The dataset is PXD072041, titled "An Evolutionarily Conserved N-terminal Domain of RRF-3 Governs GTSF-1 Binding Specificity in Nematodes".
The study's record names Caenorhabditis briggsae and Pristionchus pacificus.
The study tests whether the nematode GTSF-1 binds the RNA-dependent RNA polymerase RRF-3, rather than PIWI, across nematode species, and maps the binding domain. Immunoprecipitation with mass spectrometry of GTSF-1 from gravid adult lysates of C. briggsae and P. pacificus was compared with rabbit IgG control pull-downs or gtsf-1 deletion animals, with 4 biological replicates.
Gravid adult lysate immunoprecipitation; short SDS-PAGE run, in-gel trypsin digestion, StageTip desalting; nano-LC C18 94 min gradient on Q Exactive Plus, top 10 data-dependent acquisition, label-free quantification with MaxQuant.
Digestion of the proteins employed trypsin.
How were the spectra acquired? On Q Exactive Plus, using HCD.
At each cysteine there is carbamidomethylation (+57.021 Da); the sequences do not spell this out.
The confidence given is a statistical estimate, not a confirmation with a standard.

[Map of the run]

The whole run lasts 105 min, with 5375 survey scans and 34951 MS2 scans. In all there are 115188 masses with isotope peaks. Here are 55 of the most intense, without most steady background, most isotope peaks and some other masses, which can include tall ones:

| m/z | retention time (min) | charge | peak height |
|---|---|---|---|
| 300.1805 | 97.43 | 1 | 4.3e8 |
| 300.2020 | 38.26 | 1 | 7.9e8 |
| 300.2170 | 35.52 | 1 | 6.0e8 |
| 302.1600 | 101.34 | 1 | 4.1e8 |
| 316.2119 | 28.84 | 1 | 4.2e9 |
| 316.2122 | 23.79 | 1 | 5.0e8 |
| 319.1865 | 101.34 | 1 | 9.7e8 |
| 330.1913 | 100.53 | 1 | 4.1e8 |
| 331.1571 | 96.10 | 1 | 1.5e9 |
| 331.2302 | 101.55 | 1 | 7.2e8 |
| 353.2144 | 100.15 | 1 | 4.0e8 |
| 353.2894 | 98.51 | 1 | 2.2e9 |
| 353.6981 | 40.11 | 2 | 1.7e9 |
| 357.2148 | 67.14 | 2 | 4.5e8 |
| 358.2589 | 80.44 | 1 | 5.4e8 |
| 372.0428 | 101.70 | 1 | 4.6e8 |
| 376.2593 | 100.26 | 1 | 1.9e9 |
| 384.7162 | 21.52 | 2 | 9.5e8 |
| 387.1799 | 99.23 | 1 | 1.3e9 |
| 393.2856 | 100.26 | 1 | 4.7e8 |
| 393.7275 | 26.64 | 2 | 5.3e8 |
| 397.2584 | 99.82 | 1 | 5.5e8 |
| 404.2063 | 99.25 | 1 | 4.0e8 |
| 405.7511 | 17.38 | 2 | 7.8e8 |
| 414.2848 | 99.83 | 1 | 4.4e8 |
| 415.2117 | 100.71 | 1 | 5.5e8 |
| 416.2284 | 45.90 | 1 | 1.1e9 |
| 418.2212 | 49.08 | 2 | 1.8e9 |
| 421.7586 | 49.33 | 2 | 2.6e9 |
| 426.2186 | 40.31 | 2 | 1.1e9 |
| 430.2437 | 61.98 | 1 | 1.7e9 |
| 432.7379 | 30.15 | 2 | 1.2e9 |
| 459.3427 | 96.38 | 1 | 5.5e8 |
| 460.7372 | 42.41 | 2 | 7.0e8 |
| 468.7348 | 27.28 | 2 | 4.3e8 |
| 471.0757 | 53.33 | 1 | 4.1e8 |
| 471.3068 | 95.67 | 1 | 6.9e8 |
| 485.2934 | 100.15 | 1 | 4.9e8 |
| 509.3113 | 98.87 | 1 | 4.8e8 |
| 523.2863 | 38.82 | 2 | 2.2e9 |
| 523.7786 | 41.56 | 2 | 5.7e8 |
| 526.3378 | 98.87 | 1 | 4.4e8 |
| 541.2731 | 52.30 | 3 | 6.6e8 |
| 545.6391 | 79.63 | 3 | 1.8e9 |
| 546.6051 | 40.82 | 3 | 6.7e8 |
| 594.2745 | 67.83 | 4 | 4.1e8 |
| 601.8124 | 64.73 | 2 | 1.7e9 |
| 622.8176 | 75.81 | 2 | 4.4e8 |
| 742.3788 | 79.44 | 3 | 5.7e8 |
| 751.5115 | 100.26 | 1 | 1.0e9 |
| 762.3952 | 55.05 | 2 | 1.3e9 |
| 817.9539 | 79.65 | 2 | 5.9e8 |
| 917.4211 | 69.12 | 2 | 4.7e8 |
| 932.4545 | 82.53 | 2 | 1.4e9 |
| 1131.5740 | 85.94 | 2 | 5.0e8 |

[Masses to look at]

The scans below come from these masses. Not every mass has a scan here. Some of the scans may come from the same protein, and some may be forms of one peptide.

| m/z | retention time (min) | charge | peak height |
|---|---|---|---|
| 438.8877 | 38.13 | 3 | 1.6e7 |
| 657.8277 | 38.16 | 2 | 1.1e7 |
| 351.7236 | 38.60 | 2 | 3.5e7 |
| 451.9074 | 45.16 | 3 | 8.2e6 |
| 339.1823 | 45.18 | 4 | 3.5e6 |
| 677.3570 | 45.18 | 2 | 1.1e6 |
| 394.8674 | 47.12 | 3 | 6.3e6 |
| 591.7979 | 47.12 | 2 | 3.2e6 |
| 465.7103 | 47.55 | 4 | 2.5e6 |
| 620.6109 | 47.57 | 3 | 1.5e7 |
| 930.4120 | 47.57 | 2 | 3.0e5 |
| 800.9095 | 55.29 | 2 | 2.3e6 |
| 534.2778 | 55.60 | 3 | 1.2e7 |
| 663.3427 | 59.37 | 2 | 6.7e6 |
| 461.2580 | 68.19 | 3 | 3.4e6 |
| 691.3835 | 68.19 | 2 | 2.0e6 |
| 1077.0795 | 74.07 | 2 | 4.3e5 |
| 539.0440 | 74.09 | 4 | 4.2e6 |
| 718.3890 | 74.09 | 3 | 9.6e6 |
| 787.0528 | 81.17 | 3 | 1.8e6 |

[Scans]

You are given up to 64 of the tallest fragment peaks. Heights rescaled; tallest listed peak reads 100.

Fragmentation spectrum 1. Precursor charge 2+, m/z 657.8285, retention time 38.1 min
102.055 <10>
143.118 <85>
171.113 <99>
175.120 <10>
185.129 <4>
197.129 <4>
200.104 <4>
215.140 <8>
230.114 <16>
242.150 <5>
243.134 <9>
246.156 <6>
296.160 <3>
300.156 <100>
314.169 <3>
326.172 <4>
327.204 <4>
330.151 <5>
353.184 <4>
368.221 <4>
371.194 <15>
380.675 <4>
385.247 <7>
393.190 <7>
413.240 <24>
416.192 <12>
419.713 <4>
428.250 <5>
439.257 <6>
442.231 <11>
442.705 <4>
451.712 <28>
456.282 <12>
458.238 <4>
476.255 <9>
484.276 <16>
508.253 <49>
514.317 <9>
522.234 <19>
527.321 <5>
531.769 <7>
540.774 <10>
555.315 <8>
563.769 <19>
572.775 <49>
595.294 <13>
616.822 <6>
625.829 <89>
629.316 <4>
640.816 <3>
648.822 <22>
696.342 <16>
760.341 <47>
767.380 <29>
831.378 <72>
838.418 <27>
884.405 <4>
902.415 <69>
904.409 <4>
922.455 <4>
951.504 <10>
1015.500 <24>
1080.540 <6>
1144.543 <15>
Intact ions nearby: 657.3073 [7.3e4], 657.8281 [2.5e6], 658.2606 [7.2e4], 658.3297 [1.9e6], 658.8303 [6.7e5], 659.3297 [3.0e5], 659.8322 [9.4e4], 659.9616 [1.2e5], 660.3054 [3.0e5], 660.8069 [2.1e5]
Rank 1: GIELAATHEM(ox)AR
Certainty: very strong, 99%
Other contenders: none found
Annotated peaks: [(175.120, "y1"), (246.156, "y2"), (393.190, "y3"), (522.234, "y4"), (760.341, "y6"), (380.675, "y6^2+"), (831.378, "y7"), (416.192, "y7^2+"), (902.415, "y8"), (451.712, "y8^2+"), (1015.500, "y9"), (508.253, "y9^2+"), (1144.543, "y10"), (572.775, "y10^2+"), (629.316, "y11^2+"), (171.113, "b2"), (300.156, "b3"), (413.240, "b4"), (484.276, "b5"), (555.315, "b6"), (922.455, "b9"), (458.238, "y4-CH4SO"), (595.294, "y5-CH4SO"), (696.342, "y6-CH4SO"), (767.380, "y7-CH4SO"), (838.418, "y8-CH4SO"), (884.405, "y8-H2O"), (419.713, "y8-CH4SO^2+"), (442.705, "y8-H2O^2+"), (951.504, "y9-CH4SO"), (476.255, "y9-CH4SO^2+"), (1080.540, "y10-CH4SO"), (540.774, "y10-CH4SO^2+"), (563.769, "y10-H2O^2+"), (143.118, "a2"), (385.247, "a4"), (456.282, "a5"), (527.321, "a6"), (625.829, "precursor-CH4SO^2+"), (648.822, "precursor-H2O^2+"), (185.129, "int LA"), (215.140, "int IE-CO"), (243.134, "int IE"), (296.160, "int ELA-H2O"), (314.169, "int ELA"), (102.055, "immonium E")]

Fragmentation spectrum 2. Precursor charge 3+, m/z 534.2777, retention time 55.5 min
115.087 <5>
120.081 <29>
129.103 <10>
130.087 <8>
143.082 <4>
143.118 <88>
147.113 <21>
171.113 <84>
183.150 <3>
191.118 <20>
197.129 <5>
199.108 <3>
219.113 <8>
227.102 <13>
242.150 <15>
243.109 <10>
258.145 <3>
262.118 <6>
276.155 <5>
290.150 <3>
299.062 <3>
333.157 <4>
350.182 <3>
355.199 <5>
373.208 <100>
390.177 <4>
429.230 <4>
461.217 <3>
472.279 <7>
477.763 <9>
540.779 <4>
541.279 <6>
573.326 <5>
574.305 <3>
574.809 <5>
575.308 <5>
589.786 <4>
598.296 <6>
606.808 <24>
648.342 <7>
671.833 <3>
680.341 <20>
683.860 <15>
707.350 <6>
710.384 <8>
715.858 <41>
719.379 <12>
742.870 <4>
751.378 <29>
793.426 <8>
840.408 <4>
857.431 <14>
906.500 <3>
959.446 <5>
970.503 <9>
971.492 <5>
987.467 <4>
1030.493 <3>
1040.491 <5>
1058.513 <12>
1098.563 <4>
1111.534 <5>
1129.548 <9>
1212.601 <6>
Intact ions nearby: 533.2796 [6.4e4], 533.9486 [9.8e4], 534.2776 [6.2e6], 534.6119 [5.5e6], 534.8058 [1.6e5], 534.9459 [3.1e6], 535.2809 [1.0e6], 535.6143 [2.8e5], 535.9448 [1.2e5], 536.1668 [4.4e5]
Rank 1: VAAFNQIM(ox)HTVPEK
Certainty: very strong, 99%
Other contenders: none found
Annotated peaks: [(147.113, "y1"), (276.155, "y2"), (373.208, "y3"), (472.279, "y4"), (573.326, "y5"), (710.384, "y6"), (970.503, "y8"), (1098.563, "y9"), (1212.601, "y10"), (606.808, "y10^2+"), (680.341, "y11^2+"), (715.858, "y12^2+"), (751.378, "y13^2+"), (171.113, "b2"), (242.150, "b3"), (1129.548, "b10"), (129.103, "y1-H2O"), (130.087, "y1-NH3"), (258.145, "y2-H2O"), (355.199, "y3-H2O"), (793.426, "y7-CH4SO"), (906.500, "y8-CH4SO"), (540.779, "y9-H2O^2+"), (574.809, "y10-CH4SO^2+"), (598.296, "y10-NH3^2+"), (648.342, "y11-CH4SO^2+"), (671.833, "y11-NH3^2+"), (683.860, "y12-CH4SO^2+"), (707.350, "y12-NH3^2+"), (719.379, "y13-CH4SO^2+"), (742.870, "y13-NH3^2+"), (1111.534, "b10-H2O"), (143.118, "a2"), (115.087, "int AA-CO"), (143.082, "int AA"), (191.118, "int AF-CO"), (197.129, "int VP"), (199.108, "int PE-CO"), (219.113, "int AF"), (227.102, "int PE"), (243.109, "int NQ"), (262.118, "int FN"), (290.150, "int AAF"), (333.157, "int AFN"), (390.177, "int FNQ"), (461.217, "int AFNQ"), (120.081, "immonium F"), (575.308, "y10-CH4SO^2+ isotope")]

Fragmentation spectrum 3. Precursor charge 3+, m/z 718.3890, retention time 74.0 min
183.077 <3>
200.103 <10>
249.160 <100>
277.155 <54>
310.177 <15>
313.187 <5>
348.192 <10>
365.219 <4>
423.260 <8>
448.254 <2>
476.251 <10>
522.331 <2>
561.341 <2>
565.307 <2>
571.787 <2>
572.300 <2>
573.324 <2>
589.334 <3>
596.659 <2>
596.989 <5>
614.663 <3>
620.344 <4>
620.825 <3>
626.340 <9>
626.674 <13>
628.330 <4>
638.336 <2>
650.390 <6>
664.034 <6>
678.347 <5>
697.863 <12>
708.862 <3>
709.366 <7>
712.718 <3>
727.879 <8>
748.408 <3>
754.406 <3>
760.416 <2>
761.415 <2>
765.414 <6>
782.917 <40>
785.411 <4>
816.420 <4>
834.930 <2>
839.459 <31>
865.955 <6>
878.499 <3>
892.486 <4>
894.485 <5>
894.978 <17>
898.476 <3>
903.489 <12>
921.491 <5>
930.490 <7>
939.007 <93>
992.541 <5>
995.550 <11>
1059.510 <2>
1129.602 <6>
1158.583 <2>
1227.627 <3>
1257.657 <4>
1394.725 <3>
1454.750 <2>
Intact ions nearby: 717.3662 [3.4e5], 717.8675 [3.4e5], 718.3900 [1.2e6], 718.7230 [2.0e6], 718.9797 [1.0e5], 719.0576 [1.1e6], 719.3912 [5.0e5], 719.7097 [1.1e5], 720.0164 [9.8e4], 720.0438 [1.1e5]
Rank 1: YLAQIGIHQHNIDQVLYK
Certainty: very strong, 99%
Other contenders: none found
Annotated peaks: [(310.177, "y2"), (423.260, "y3"), (522.331, "y4"), (650.390, "y5"), (765.414, "y6"), (878.499, "y7"), (992.541, "y8"), (1129.602, "y9"), (565.307, "y9^2+"), (1257.657, "y10"), (1394.725, "y11"), (697.863, "y11^2+"), (754.406, "y12^2+"), (782.917, "y13^2+"), (839.459, "y14^2+"), (903.489, "y15^2+"), (939.007, "y16^2+"), (626.340, "y16^3+"), (995.550, "y17^2+"), (664.034, "y17^3+"), (277.155, "b2"), (348.192, "b3"), (476.251, "b4"), (589.334, "b5"), (638.336, "b11^2+"), (816.420, "b14^2+"), (865.955, "b15^2+"), (620.825, "y10-NH3^2+"), (894.485, "y15-H2O^2+"), (894.978, "y15-NH3^2+"), (930.490, "y16-NH3^2+"), (249.160, "a2"), (448.254, "a4"), (561.341, "a5"), (712.718, "precursor-NH3^3+"), (200.103, "int AQ"), (313.187, "int LAQ"), (626.674, "y16^3+ isotope")]

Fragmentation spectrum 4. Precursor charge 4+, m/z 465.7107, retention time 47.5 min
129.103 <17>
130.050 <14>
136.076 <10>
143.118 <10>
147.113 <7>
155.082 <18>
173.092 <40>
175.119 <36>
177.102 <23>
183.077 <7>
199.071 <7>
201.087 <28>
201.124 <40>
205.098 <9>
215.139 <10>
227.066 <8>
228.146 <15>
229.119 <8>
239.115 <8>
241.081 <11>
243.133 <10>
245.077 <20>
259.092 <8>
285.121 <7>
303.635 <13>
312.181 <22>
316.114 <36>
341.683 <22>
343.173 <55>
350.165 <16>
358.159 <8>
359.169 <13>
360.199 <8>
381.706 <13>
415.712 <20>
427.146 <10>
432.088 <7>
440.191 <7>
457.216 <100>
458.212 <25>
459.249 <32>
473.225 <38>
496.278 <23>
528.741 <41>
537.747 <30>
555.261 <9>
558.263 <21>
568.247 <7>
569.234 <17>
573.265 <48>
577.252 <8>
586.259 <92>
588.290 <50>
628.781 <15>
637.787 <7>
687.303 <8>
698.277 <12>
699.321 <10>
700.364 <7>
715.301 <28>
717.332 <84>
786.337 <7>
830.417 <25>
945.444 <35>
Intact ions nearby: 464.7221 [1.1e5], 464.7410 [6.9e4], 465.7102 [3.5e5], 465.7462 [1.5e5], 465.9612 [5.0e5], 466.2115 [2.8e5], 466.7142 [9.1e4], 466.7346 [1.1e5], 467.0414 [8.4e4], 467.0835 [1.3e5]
Rank 1: RADNEEAEDIEEFHR
Certainty: very strong, 99%
Other contenders: none found
Annotated peaks: [(175.119, "y1"), (312.181, "y2"), (459.249, "y3"), (588.290, "y4"), (717.332, "y5"), (359.169, "y5^2+"), (830.417, "y6"), (415.712, "y6^2+"), (945.444, "y7"), (473.225, "y7^2+"), (537.747, "y8^2+"), (573.265, "y9^2+"), (637.787, "y10^2+"), (228.146, "b2"), (343.173, "b3"), (457.216, "b4"), (586.259, "b5"), (715.301, "b6"), (786.337, "b7"), (699.321, "y5-H2O"), (350.165, "y5-H2O^2+"), (528.741, "y8-H2O^2+"), (628.781, "y10-H2O^2+"), (440.191, "b4-NH3"), (568.247, "b5-H2O"), (569.234, "b5-NH3"), (285.121, "b5-NH3^2+"), (698.277, "b6-NH3"), (558.263, "a5"), (687.303, "a6"), (173.092, "int EA-CO"), (183.077, "int EA-H2O"), (201.087, "int EA"), (201.124, "int DI-CO"), (215.139, "int IE-CO"), (227.066, "int ED-H2O"), (229.119, "int DI"), (241.081, "int EE-H2O"), (243.133, "int IE"), (245.077, "int ED"), (259.092, "int EE"), (316.114, "int AED"), (358.159, "int EDI")]

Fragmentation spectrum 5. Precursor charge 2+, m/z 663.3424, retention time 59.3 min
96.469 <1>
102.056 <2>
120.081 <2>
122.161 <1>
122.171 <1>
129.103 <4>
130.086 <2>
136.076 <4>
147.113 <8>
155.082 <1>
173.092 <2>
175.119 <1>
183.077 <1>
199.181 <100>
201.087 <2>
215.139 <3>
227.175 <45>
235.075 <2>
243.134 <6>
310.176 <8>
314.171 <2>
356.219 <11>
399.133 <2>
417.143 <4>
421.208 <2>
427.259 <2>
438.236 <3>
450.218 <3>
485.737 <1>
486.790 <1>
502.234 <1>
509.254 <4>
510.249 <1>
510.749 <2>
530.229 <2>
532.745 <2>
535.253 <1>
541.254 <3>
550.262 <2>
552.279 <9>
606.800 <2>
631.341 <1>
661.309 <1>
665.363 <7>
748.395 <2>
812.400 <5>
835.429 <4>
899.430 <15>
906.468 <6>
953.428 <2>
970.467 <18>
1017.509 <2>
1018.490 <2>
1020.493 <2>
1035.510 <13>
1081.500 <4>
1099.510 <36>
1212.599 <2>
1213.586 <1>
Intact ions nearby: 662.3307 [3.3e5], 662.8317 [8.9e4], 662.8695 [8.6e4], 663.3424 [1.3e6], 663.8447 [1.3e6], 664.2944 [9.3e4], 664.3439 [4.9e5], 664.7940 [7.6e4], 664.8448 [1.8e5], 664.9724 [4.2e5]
Rank 1: LIEASM(ox)LNQYK
Certainty: very strong, 99%
Other contenders: none found
Annotated peaks: [(147.113, "y1"), (310.176, "y2"), (438.236, "y3"), (552.279, "y4"), (665.363, "y5"), (812.400, "y6"), (899.430, "y7"), (450.218, "y7^2+"), (970.467, "y8"), (485.737, "y8^2+"), (1099.510, "y9"), (550.262, "y9^2+"), (1212.599, "y10"), (606.800, "y10^2+"), (227.175, "b2"), (356.219, "b3"), (427.259, "b4"), (129.103, "y1-H2O"), (130.086, "y1-NH3"), (421.208, "y3-NH3"), (535.253, "y4-NH3"), (748.395, "y6-CH4SO"), (835.429, "y7-CH4SO"), (906.468, "y8-CH4SO"), (1035.510, "y9-CH4SO"), (1081.500, "y9-H2O"), (541.254, "y9-H2O^2+"), (199.181, "a2"), (631.341, "precursor-CH4SO^2+"), (173.092, "int EA-CO"), (183.077, "int EA-H2O"), (201.087, "int EA"), (215.139, "int IE-CO"), (235.075, "int SM(ox)"), (243.134, "int IE"), (314.171, "int IEA"), (102.056, "immonium E"), (136.076, "immonium Y")]

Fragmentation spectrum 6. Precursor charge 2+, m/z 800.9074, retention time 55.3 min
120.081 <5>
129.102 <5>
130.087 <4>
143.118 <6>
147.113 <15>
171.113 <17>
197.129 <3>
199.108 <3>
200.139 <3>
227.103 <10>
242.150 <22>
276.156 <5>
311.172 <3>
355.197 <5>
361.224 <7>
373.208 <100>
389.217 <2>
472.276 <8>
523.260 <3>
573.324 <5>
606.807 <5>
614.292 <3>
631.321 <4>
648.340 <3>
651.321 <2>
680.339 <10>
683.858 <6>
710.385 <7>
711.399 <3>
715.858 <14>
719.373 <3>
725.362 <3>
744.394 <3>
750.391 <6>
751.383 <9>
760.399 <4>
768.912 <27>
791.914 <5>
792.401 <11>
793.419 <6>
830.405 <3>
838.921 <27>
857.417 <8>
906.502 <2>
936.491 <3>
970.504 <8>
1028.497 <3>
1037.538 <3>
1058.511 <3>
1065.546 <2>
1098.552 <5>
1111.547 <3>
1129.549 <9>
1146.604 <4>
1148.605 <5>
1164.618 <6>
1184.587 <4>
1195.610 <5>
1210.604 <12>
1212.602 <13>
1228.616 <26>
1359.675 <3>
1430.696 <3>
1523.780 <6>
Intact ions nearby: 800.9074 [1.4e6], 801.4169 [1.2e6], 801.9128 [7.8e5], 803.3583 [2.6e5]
Same neutral mass as scan 2, in a different charge state and at about the same time. The peaks in common include that scan's y6, y8, y9, y10, y10^2+, y11^2+, y12^2+ and y13^2+.
Rank 1: VAAFNQIM(ox)HTVPEK
Certainty: strong, 90%
Other contenders: none found
Annotated peaks: [(147.113, "y1"), (276.156, "y2"), (373.208, "y3"), (472.276, "y4"), (573.324, "y5"), (710.385, "y6"), (857.417, "y7"), (970.504, "y8"), (1098.552, "y9"), (1212.602, "y10"), (606.807, "y10^2+"), (1359.675, "y11"), (680.339, "y11^2+"), (1430.696, "y12"), (715.858, "y12^2+"), (751.383, "y13^2+"), (171.113, "b2"), (242.150, "b3"), (389.217, "b4"), (631.321, "b6"), (1028.497, "b9"), (1129.549, "b10"), (1228.616, "b11"), (129.102, "y1-H2O"), (130.087, "y1-NH3"), (355.197, "y3-H2O"), (793.419, "y7-CH4SO"), (906.502, "y8-CH4SO"), (1148.605, "y10-CH4SO"), (648.340, "y11-CH4SO^2+"), (683.858, "y12-CH4SO^2+"), (719.373, "y13-CH4SO^2+"), (614.292, "b6-NH3"), (1065.546, "b10-CH4SO"), (1111.547, "b10-H2O"), (1164.618, "b11-CH4SO"), (1210.604, "b11-H2O"), (143.118, "a2"), (361.224, "a4"), (768.912, "precursor-CH4SO^2+"), (791.914, "precursor-H2O^2+"), (792.401, "precursor-NH3^2+"), (197.129, "int VP"), (199.108, "int PE-CO"), (227.103, "int PE"), (120.081, "immonium F")]

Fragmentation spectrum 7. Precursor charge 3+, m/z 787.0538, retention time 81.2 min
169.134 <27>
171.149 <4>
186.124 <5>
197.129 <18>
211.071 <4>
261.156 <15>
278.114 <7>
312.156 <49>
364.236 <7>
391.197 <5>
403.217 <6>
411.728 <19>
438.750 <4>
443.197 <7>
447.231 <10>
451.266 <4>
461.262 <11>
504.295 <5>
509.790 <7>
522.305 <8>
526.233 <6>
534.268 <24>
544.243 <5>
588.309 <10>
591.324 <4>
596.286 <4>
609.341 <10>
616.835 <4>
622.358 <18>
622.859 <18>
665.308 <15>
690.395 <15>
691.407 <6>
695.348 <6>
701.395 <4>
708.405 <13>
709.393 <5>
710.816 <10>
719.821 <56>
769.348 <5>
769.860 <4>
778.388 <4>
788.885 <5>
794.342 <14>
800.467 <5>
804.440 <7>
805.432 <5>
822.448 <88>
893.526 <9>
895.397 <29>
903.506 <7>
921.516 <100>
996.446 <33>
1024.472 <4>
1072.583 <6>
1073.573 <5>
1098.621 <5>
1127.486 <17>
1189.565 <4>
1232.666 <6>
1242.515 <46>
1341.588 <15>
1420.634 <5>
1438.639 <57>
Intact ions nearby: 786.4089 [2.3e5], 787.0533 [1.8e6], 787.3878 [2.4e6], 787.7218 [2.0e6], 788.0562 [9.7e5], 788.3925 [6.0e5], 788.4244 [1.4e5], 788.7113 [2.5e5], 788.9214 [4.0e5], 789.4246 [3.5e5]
Rank 1: LLHSASVNVPVDMTTEMSWNK
Certainty: very strong, 99%
Other contenders: none found
Annotated peaks: [(261.156, "y2"), (447.231, "y3"), (534.268, "y4"), (665.308, "y5"), (895.397, "y7"), (996.446, "y8"), (1127.486, "y9"), (1242.515, "y10"), (1341.588, "y11"), (1438.639, "y12"), (719.821, "y12^2+"), (364.236, "b3"), (451.266, "b4"), (522.305, "b5"), (609.341, "b6"), (708.405, "b7"), (822.448, "b8"), (411.728, "b8^2+"), (921.516, "b9"), (461.262, "b9^2+"), (509.790, "b10^2+"), (1232.666, "b12"), (616.835, "b12^2+"), (1420.634, "y12-H2O"), (710.816, "y12-H2O^2+"), (504.295, "b5-H2O"), (591.324, "b6-H2O"), (690.395, "b7-H2O"), (804.440, "b8-H2O"), (403.217, "b8-NH3^2+"), (903.506, "b9-H2O"), (893.526, "a9"), (169.134, "int VP-CO"), (197.129, "int VP"), (312.156, "int PVD"), (443.197, "int PVDM"), (544.243, "int PVDMT")]

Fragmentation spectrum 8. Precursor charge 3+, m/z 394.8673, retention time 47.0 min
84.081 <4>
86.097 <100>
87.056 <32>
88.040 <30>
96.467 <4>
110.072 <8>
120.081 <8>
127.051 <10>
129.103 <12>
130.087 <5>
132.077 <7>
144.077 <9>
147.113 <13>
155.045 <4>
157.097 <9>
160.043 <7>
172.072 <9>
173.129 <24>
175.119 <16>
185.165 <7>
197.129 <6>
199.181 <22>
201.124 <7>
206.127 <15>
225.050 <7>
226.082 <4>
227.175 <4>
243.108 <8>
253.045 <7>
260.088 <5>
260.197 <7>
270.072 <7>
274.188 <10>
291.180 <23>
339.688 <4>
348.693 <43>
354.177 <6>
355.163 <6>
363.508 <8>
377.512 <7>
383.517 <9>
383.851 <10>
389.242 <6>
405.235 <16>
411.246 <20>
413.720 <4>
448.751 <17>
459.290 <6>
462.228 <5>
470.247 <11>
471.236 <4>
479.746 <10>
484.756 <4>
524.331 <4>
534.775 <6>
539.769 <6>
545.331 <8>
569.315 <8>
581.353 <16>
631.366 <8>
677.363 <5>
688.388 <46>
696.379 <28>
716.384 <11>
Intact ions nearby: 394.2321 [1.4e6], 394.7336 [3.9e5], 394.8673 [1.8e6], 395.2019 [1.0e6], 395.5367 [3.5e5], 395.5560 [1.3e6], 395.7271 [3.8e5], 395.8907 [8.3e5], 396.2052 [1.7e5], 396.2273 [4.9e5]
Rank 1: NGDSLDGLHVR
Certainty: very strong, 99%
Other contenders: none found
Annotated peaks: [(175.119, "y1"), (274.188, "y2"), (411.246, "y3"), (206.127, "y3^2+"), (524.331, "y4"), (581.353, "y5"), (291.180, "y5^2+"), (696.379, "y6"), (348.693, "y6^2+"), (405.235, "y7^2+"), (448.751, "y8^2+"), (534.775, "y10^2+"), (172.072, "b2"), (339.688, "y6-H2O^2+"), (155.045, "b2-NH3"), (270.072, "b3-NH3"), (87.056, "a1"), (144.077, "a2"), (173.129, "int SL-CO"), (201.124, "int SL"), (260.088, "int GDS"), (86.097, "immonium L/I"), (88.040, "immonium D"), (110.072, "immonium H")]

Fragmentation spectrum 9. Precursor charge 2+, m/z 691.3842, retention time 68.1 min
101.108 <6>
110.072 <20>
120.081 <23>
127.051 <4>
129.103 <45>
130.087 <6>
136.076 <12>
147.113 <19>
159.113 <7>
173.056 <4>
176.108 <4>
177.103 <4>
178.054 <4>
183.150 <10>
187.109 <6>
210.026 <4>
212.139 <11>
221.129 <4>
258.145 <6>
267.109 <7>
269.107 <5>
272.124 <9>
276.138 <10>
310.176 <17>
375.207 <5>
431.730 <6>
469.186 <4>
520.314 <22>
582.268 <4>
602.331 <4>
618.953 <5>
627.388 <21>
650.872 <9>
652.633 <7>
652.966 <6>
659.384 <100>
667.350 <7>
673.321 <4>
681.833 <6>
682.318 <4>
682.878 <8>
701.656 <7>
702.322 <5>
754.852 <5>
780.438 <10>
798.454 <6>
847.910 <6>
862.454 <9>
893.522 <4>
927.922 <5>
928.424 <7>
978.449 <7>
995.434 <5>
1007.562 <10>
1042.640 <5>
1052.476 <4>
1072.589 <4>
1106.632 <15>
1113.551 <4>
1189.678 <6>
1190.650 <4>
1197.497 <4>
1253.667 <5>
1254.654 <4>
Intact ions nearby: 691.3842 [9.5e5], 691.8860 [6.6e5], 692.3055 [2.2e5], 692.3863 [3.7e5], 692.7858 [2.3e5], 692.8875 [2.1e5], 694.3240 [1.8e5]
Rank 1: KM(ox)VNILM(ox)PLYK
Certainty: very strong, 99%
Other contenders: none found
Annotated peaks: [(147.113, "y1"), (310.176, "y2"), (520.314, "y4"), (667.350, "y5"), (780.438, "y6"), (893.522, "y7"), (1007.562, "y8"), (1106.632, "y9"), (1253.667, "y10"), (276.138, "b2"), (375.207, "b3"), (602.331, "b5"), (862.454, "b7"), (431.730, "b7^2+"), (1072.589, "b9"), (129.103, "y1-H2O"), (130.087, "y1-NH3"), (212.139, "b2-CH4SO"), (798.454, "b7-CH4SO"), (101.108, "a1"), (659.384, "precursor-CH4SO^2+"), (682.878, "precursor-NH3^2+"), (136.076, "immonium Y")]

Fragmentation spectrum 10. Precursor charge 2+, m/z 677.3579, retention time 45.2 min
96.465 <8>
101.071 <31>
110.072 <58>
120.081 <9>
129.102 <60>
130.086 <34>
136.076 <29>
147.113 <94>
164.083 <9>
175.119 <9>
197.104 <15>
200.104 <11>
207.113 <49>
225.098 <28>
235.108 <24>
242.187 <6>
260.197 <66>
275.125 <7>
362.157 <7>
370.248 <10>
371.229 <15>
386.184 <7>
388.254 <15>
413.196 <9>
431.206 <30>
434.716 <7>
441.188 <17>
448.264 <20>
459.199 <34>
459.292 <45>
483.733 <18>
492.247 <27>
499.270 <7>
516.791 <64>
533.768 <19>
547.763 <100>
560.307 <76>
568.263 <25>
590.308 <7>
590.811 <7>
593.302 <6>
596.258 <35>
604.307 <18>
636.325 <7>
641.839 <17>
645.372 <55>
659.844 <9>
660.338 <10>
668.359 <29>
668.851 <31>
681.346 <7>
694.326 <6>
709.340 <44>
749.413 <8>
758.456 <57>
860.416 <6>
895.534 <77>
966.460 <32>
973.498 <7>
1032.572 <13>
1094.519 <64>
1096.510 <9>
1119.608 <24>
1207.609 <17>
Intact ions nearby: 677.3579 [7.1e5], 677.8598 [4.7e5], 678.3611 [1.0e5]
Rank 1: AYSHHLWAQIK
Certainty: very strong, 99%
Other contenders: none found
Annotated peaks: [(147.113, "y1"), (260.197, "y2"), (388.254, "y3"), (459.292, "y4"), (645.372, "y5"), (758.456, "y6"), (448.264, "y7^2+"), (1032.572, "y8"), (516.791, "y8^2+"), (1119.608, "y9"), (560.307, "y9^2+"), (641.839, "y10^2+"), (235.108, "b2"), (459.199, "b4"), (596.258, "b5"), (709.340, "b6"), (966.460, "b8"), (483.733, "b8^2+"), (1094.519, "b9"), (547.763, "b9^2+"), (1207.609, "b10"), (604.307, "b10^2+"), (129.102, "y1-H2O"), (130.086, "y1-NH3"), (242.187, "y2-H2O"), (370.248, "y3-H2O"), (371.229, "y3-NH3"), (441.188, "b4-H2O"), (207.113, "a2"), (431.206, "a4"), (568.263, "a5"), (681.346, "a6"), (668.851, "precursor-NH3^2+"), (197.104, "int SH-CO"), (200.104, "int AQ"), (225.098, "int SH"), (275.125, "int HH"), (362.157, "int SHH"), (386.184, "int WAQ"), (499.270, "int LWAQ"), (101.071, "immonium Q"), (110.072, "immonium H"), (136.076, "immonium Y")]

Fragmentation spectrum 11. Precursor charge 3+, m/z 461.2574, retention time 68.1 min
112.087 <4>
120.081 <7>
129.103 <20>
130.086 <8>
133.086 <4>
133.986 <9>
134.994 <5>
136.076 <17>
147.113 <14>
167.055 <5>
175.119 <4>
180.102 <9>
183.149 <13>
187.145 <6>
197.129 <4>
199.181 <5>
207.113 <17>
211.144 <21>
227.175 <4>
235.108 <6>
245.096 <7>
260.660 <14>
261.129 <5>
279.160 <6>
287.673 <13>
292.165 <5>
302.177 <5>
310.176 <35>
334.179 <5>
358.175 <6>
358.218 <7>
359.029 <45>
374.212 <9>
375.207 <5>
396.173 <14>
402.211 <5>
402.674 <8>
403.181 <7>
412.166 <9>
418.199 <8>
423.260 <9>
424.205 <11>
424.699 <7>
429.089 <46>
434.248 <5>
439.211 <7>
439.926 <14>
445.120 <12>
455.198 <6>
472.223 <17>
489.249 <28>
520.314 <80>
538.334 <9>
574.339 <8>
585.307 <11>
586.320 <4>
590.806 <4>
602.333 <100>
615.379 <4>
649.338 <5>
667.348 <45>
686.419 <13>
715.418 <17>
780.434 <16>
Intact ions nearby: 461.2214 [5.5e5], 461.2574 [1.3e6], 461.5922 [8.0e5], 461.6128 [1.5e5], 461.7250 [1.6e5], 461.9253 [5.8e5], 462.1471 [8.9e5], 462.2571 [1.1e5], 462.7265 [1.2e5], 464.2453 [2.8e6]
Same neutral mass as scan 9, in a different charge state and at about the same time. Recurring here: scan 9's b3, b5, y1, y2, y4, y5 and y6.
Rank 1: KM(ox)VNILM(ox)PLYK
Certainty: very strong, 99%
Other contenders: none found
Annotated peaks: [(147.113, "y1"), (310.176, "y2"), (423.260, "y3"), (520.314, "y4"), (260.660, "y4^2+"), (667.348, "y5"), (334.179, "y5^2+"), (780.434, "y6"), (375.207, "b3"), (489.249, "b4"), (602.333, "b5"), (715.418, "b6"), (129.103, "y1-H2O"), (130.086, "y1-NH3"), (292.165, "y2-H2O"), (302.177, "y5-CH4SO^2+"), (472.223, "b4-NH3"), (538.334, "b5-CH4SO"), (585.307, "b5-NH3"), (574.339, "a5"), (439.926, "precursor-CH4SO^3+"), (183.149, "int PL-CO"), (199.181, "int IL-CO"), (211.144, "int PL"), (227.175, "int IL"), (245.096, "int M(ox)P"), (261.129, "int LM(ox)"), (374.212, "int ILM(ox)"), (136.076, "immonium Y")]

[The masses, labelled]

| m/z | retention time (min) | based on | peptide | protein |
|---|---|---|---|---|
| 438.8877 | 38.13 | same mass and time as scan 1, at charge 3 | GIELAATHEM(ox)AR | a variant or close relative of Vit-6 (A0A2A6BXK3) |
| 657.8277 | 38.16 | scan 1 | GIELAATHEM(ox)AR | a variant or close relative of Vit-6 (A0A2A6BXK3) |
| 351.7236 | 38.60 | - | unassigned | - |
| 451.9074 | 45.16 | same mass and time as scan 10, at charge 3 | AYSHHLWAQIK | a variant or close relative of Vit-6 (A0A2A6BXK3) |
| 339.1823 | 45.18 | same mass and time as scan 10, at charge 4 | AYSHHLWAQIK | a variant or close relative of Vit-6 (A0A2A6BXK3) |
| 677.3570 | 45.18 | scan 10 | AYSHHLWAQIK | a variant or close relative of Vit-6 (A0A2A6BXK3) |
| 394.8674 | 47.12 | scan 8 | NGDSLDGLHVR | a variant or close relative of Vit-6 (A0A2A6BXK3) |
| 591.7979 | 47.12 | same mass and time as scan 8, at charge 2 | NGDSLDGLHVR | a variant or close relative of Vit-6 (A0A2A6BXK3) |
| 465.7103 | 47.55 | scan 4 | RADNEEAEDIEEFHR | a variant or close relative of Vit-6 (A0A2A6BXK3) |
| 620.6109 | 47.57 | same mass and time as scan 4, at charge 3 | RADNEEAEDIEEFHR | a variant or close relative of Vit-6 (A0A2A6BXK3) |
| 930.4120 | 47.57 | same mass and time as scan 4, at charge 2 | RADNEEAEDIEEFHR | a variant or close relative of Vit-6 (A0A2A6BXK3) |
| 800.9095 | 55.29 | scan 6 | VAAFNQIM(ox)HTVPEK | a variant or close relative of Vit-6 (A0A2A6BXK3) |
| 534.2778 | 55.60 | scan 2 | VAAFNQIM(ox)HTVPEK | a variant or close relative of Vit-6 (A0A2A6BXK3) |
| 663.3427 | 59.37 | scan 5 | LIEASM(ox)LNQYK | a variant or close relative of Vit-6 (A0A2A6BXK3) |
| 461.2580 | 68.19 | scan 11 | KM(ox)VNILM(ox)PLYK | a variant or close relative of Vit-6 (A0A2A6BXK3) |
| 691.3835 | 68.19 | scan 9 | KM(ox)VNILM(ox)PLYK | a variant or close relative of Vit-6 (A0A2A6BXK3) |
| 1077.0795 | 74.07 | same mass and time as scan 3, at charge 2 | YLAQIGIHQHNIDQVLYK | a variant or close relative of Vit-6 (A0A2A6BXK3) |
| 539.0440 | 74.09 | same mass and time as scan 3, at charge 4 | YLAQIGIHQHNIDQVLYK | a variant or close relative of Vit-6 (A0A2A6BXK3) |
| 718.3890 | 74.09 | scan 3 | YLAQIGIHQHNIDQVLYK | a variant or close relative of Vit-6 (A0A2A6BXK3) |
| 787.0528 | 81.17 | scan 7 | LLHSASVNVPVDMTTEMSWNK | a variant or close relative of Vit-6 (A0A2A6BXK3) |

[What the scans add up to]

- Scans 1, 2, 3, 4, 5, 6, 7, 8, 9, 10 and 11: 9 peptides of Vit-6 (WBGene00278499, A0A2A6BXK3, Pristionchus pacificus) or of its close relatives.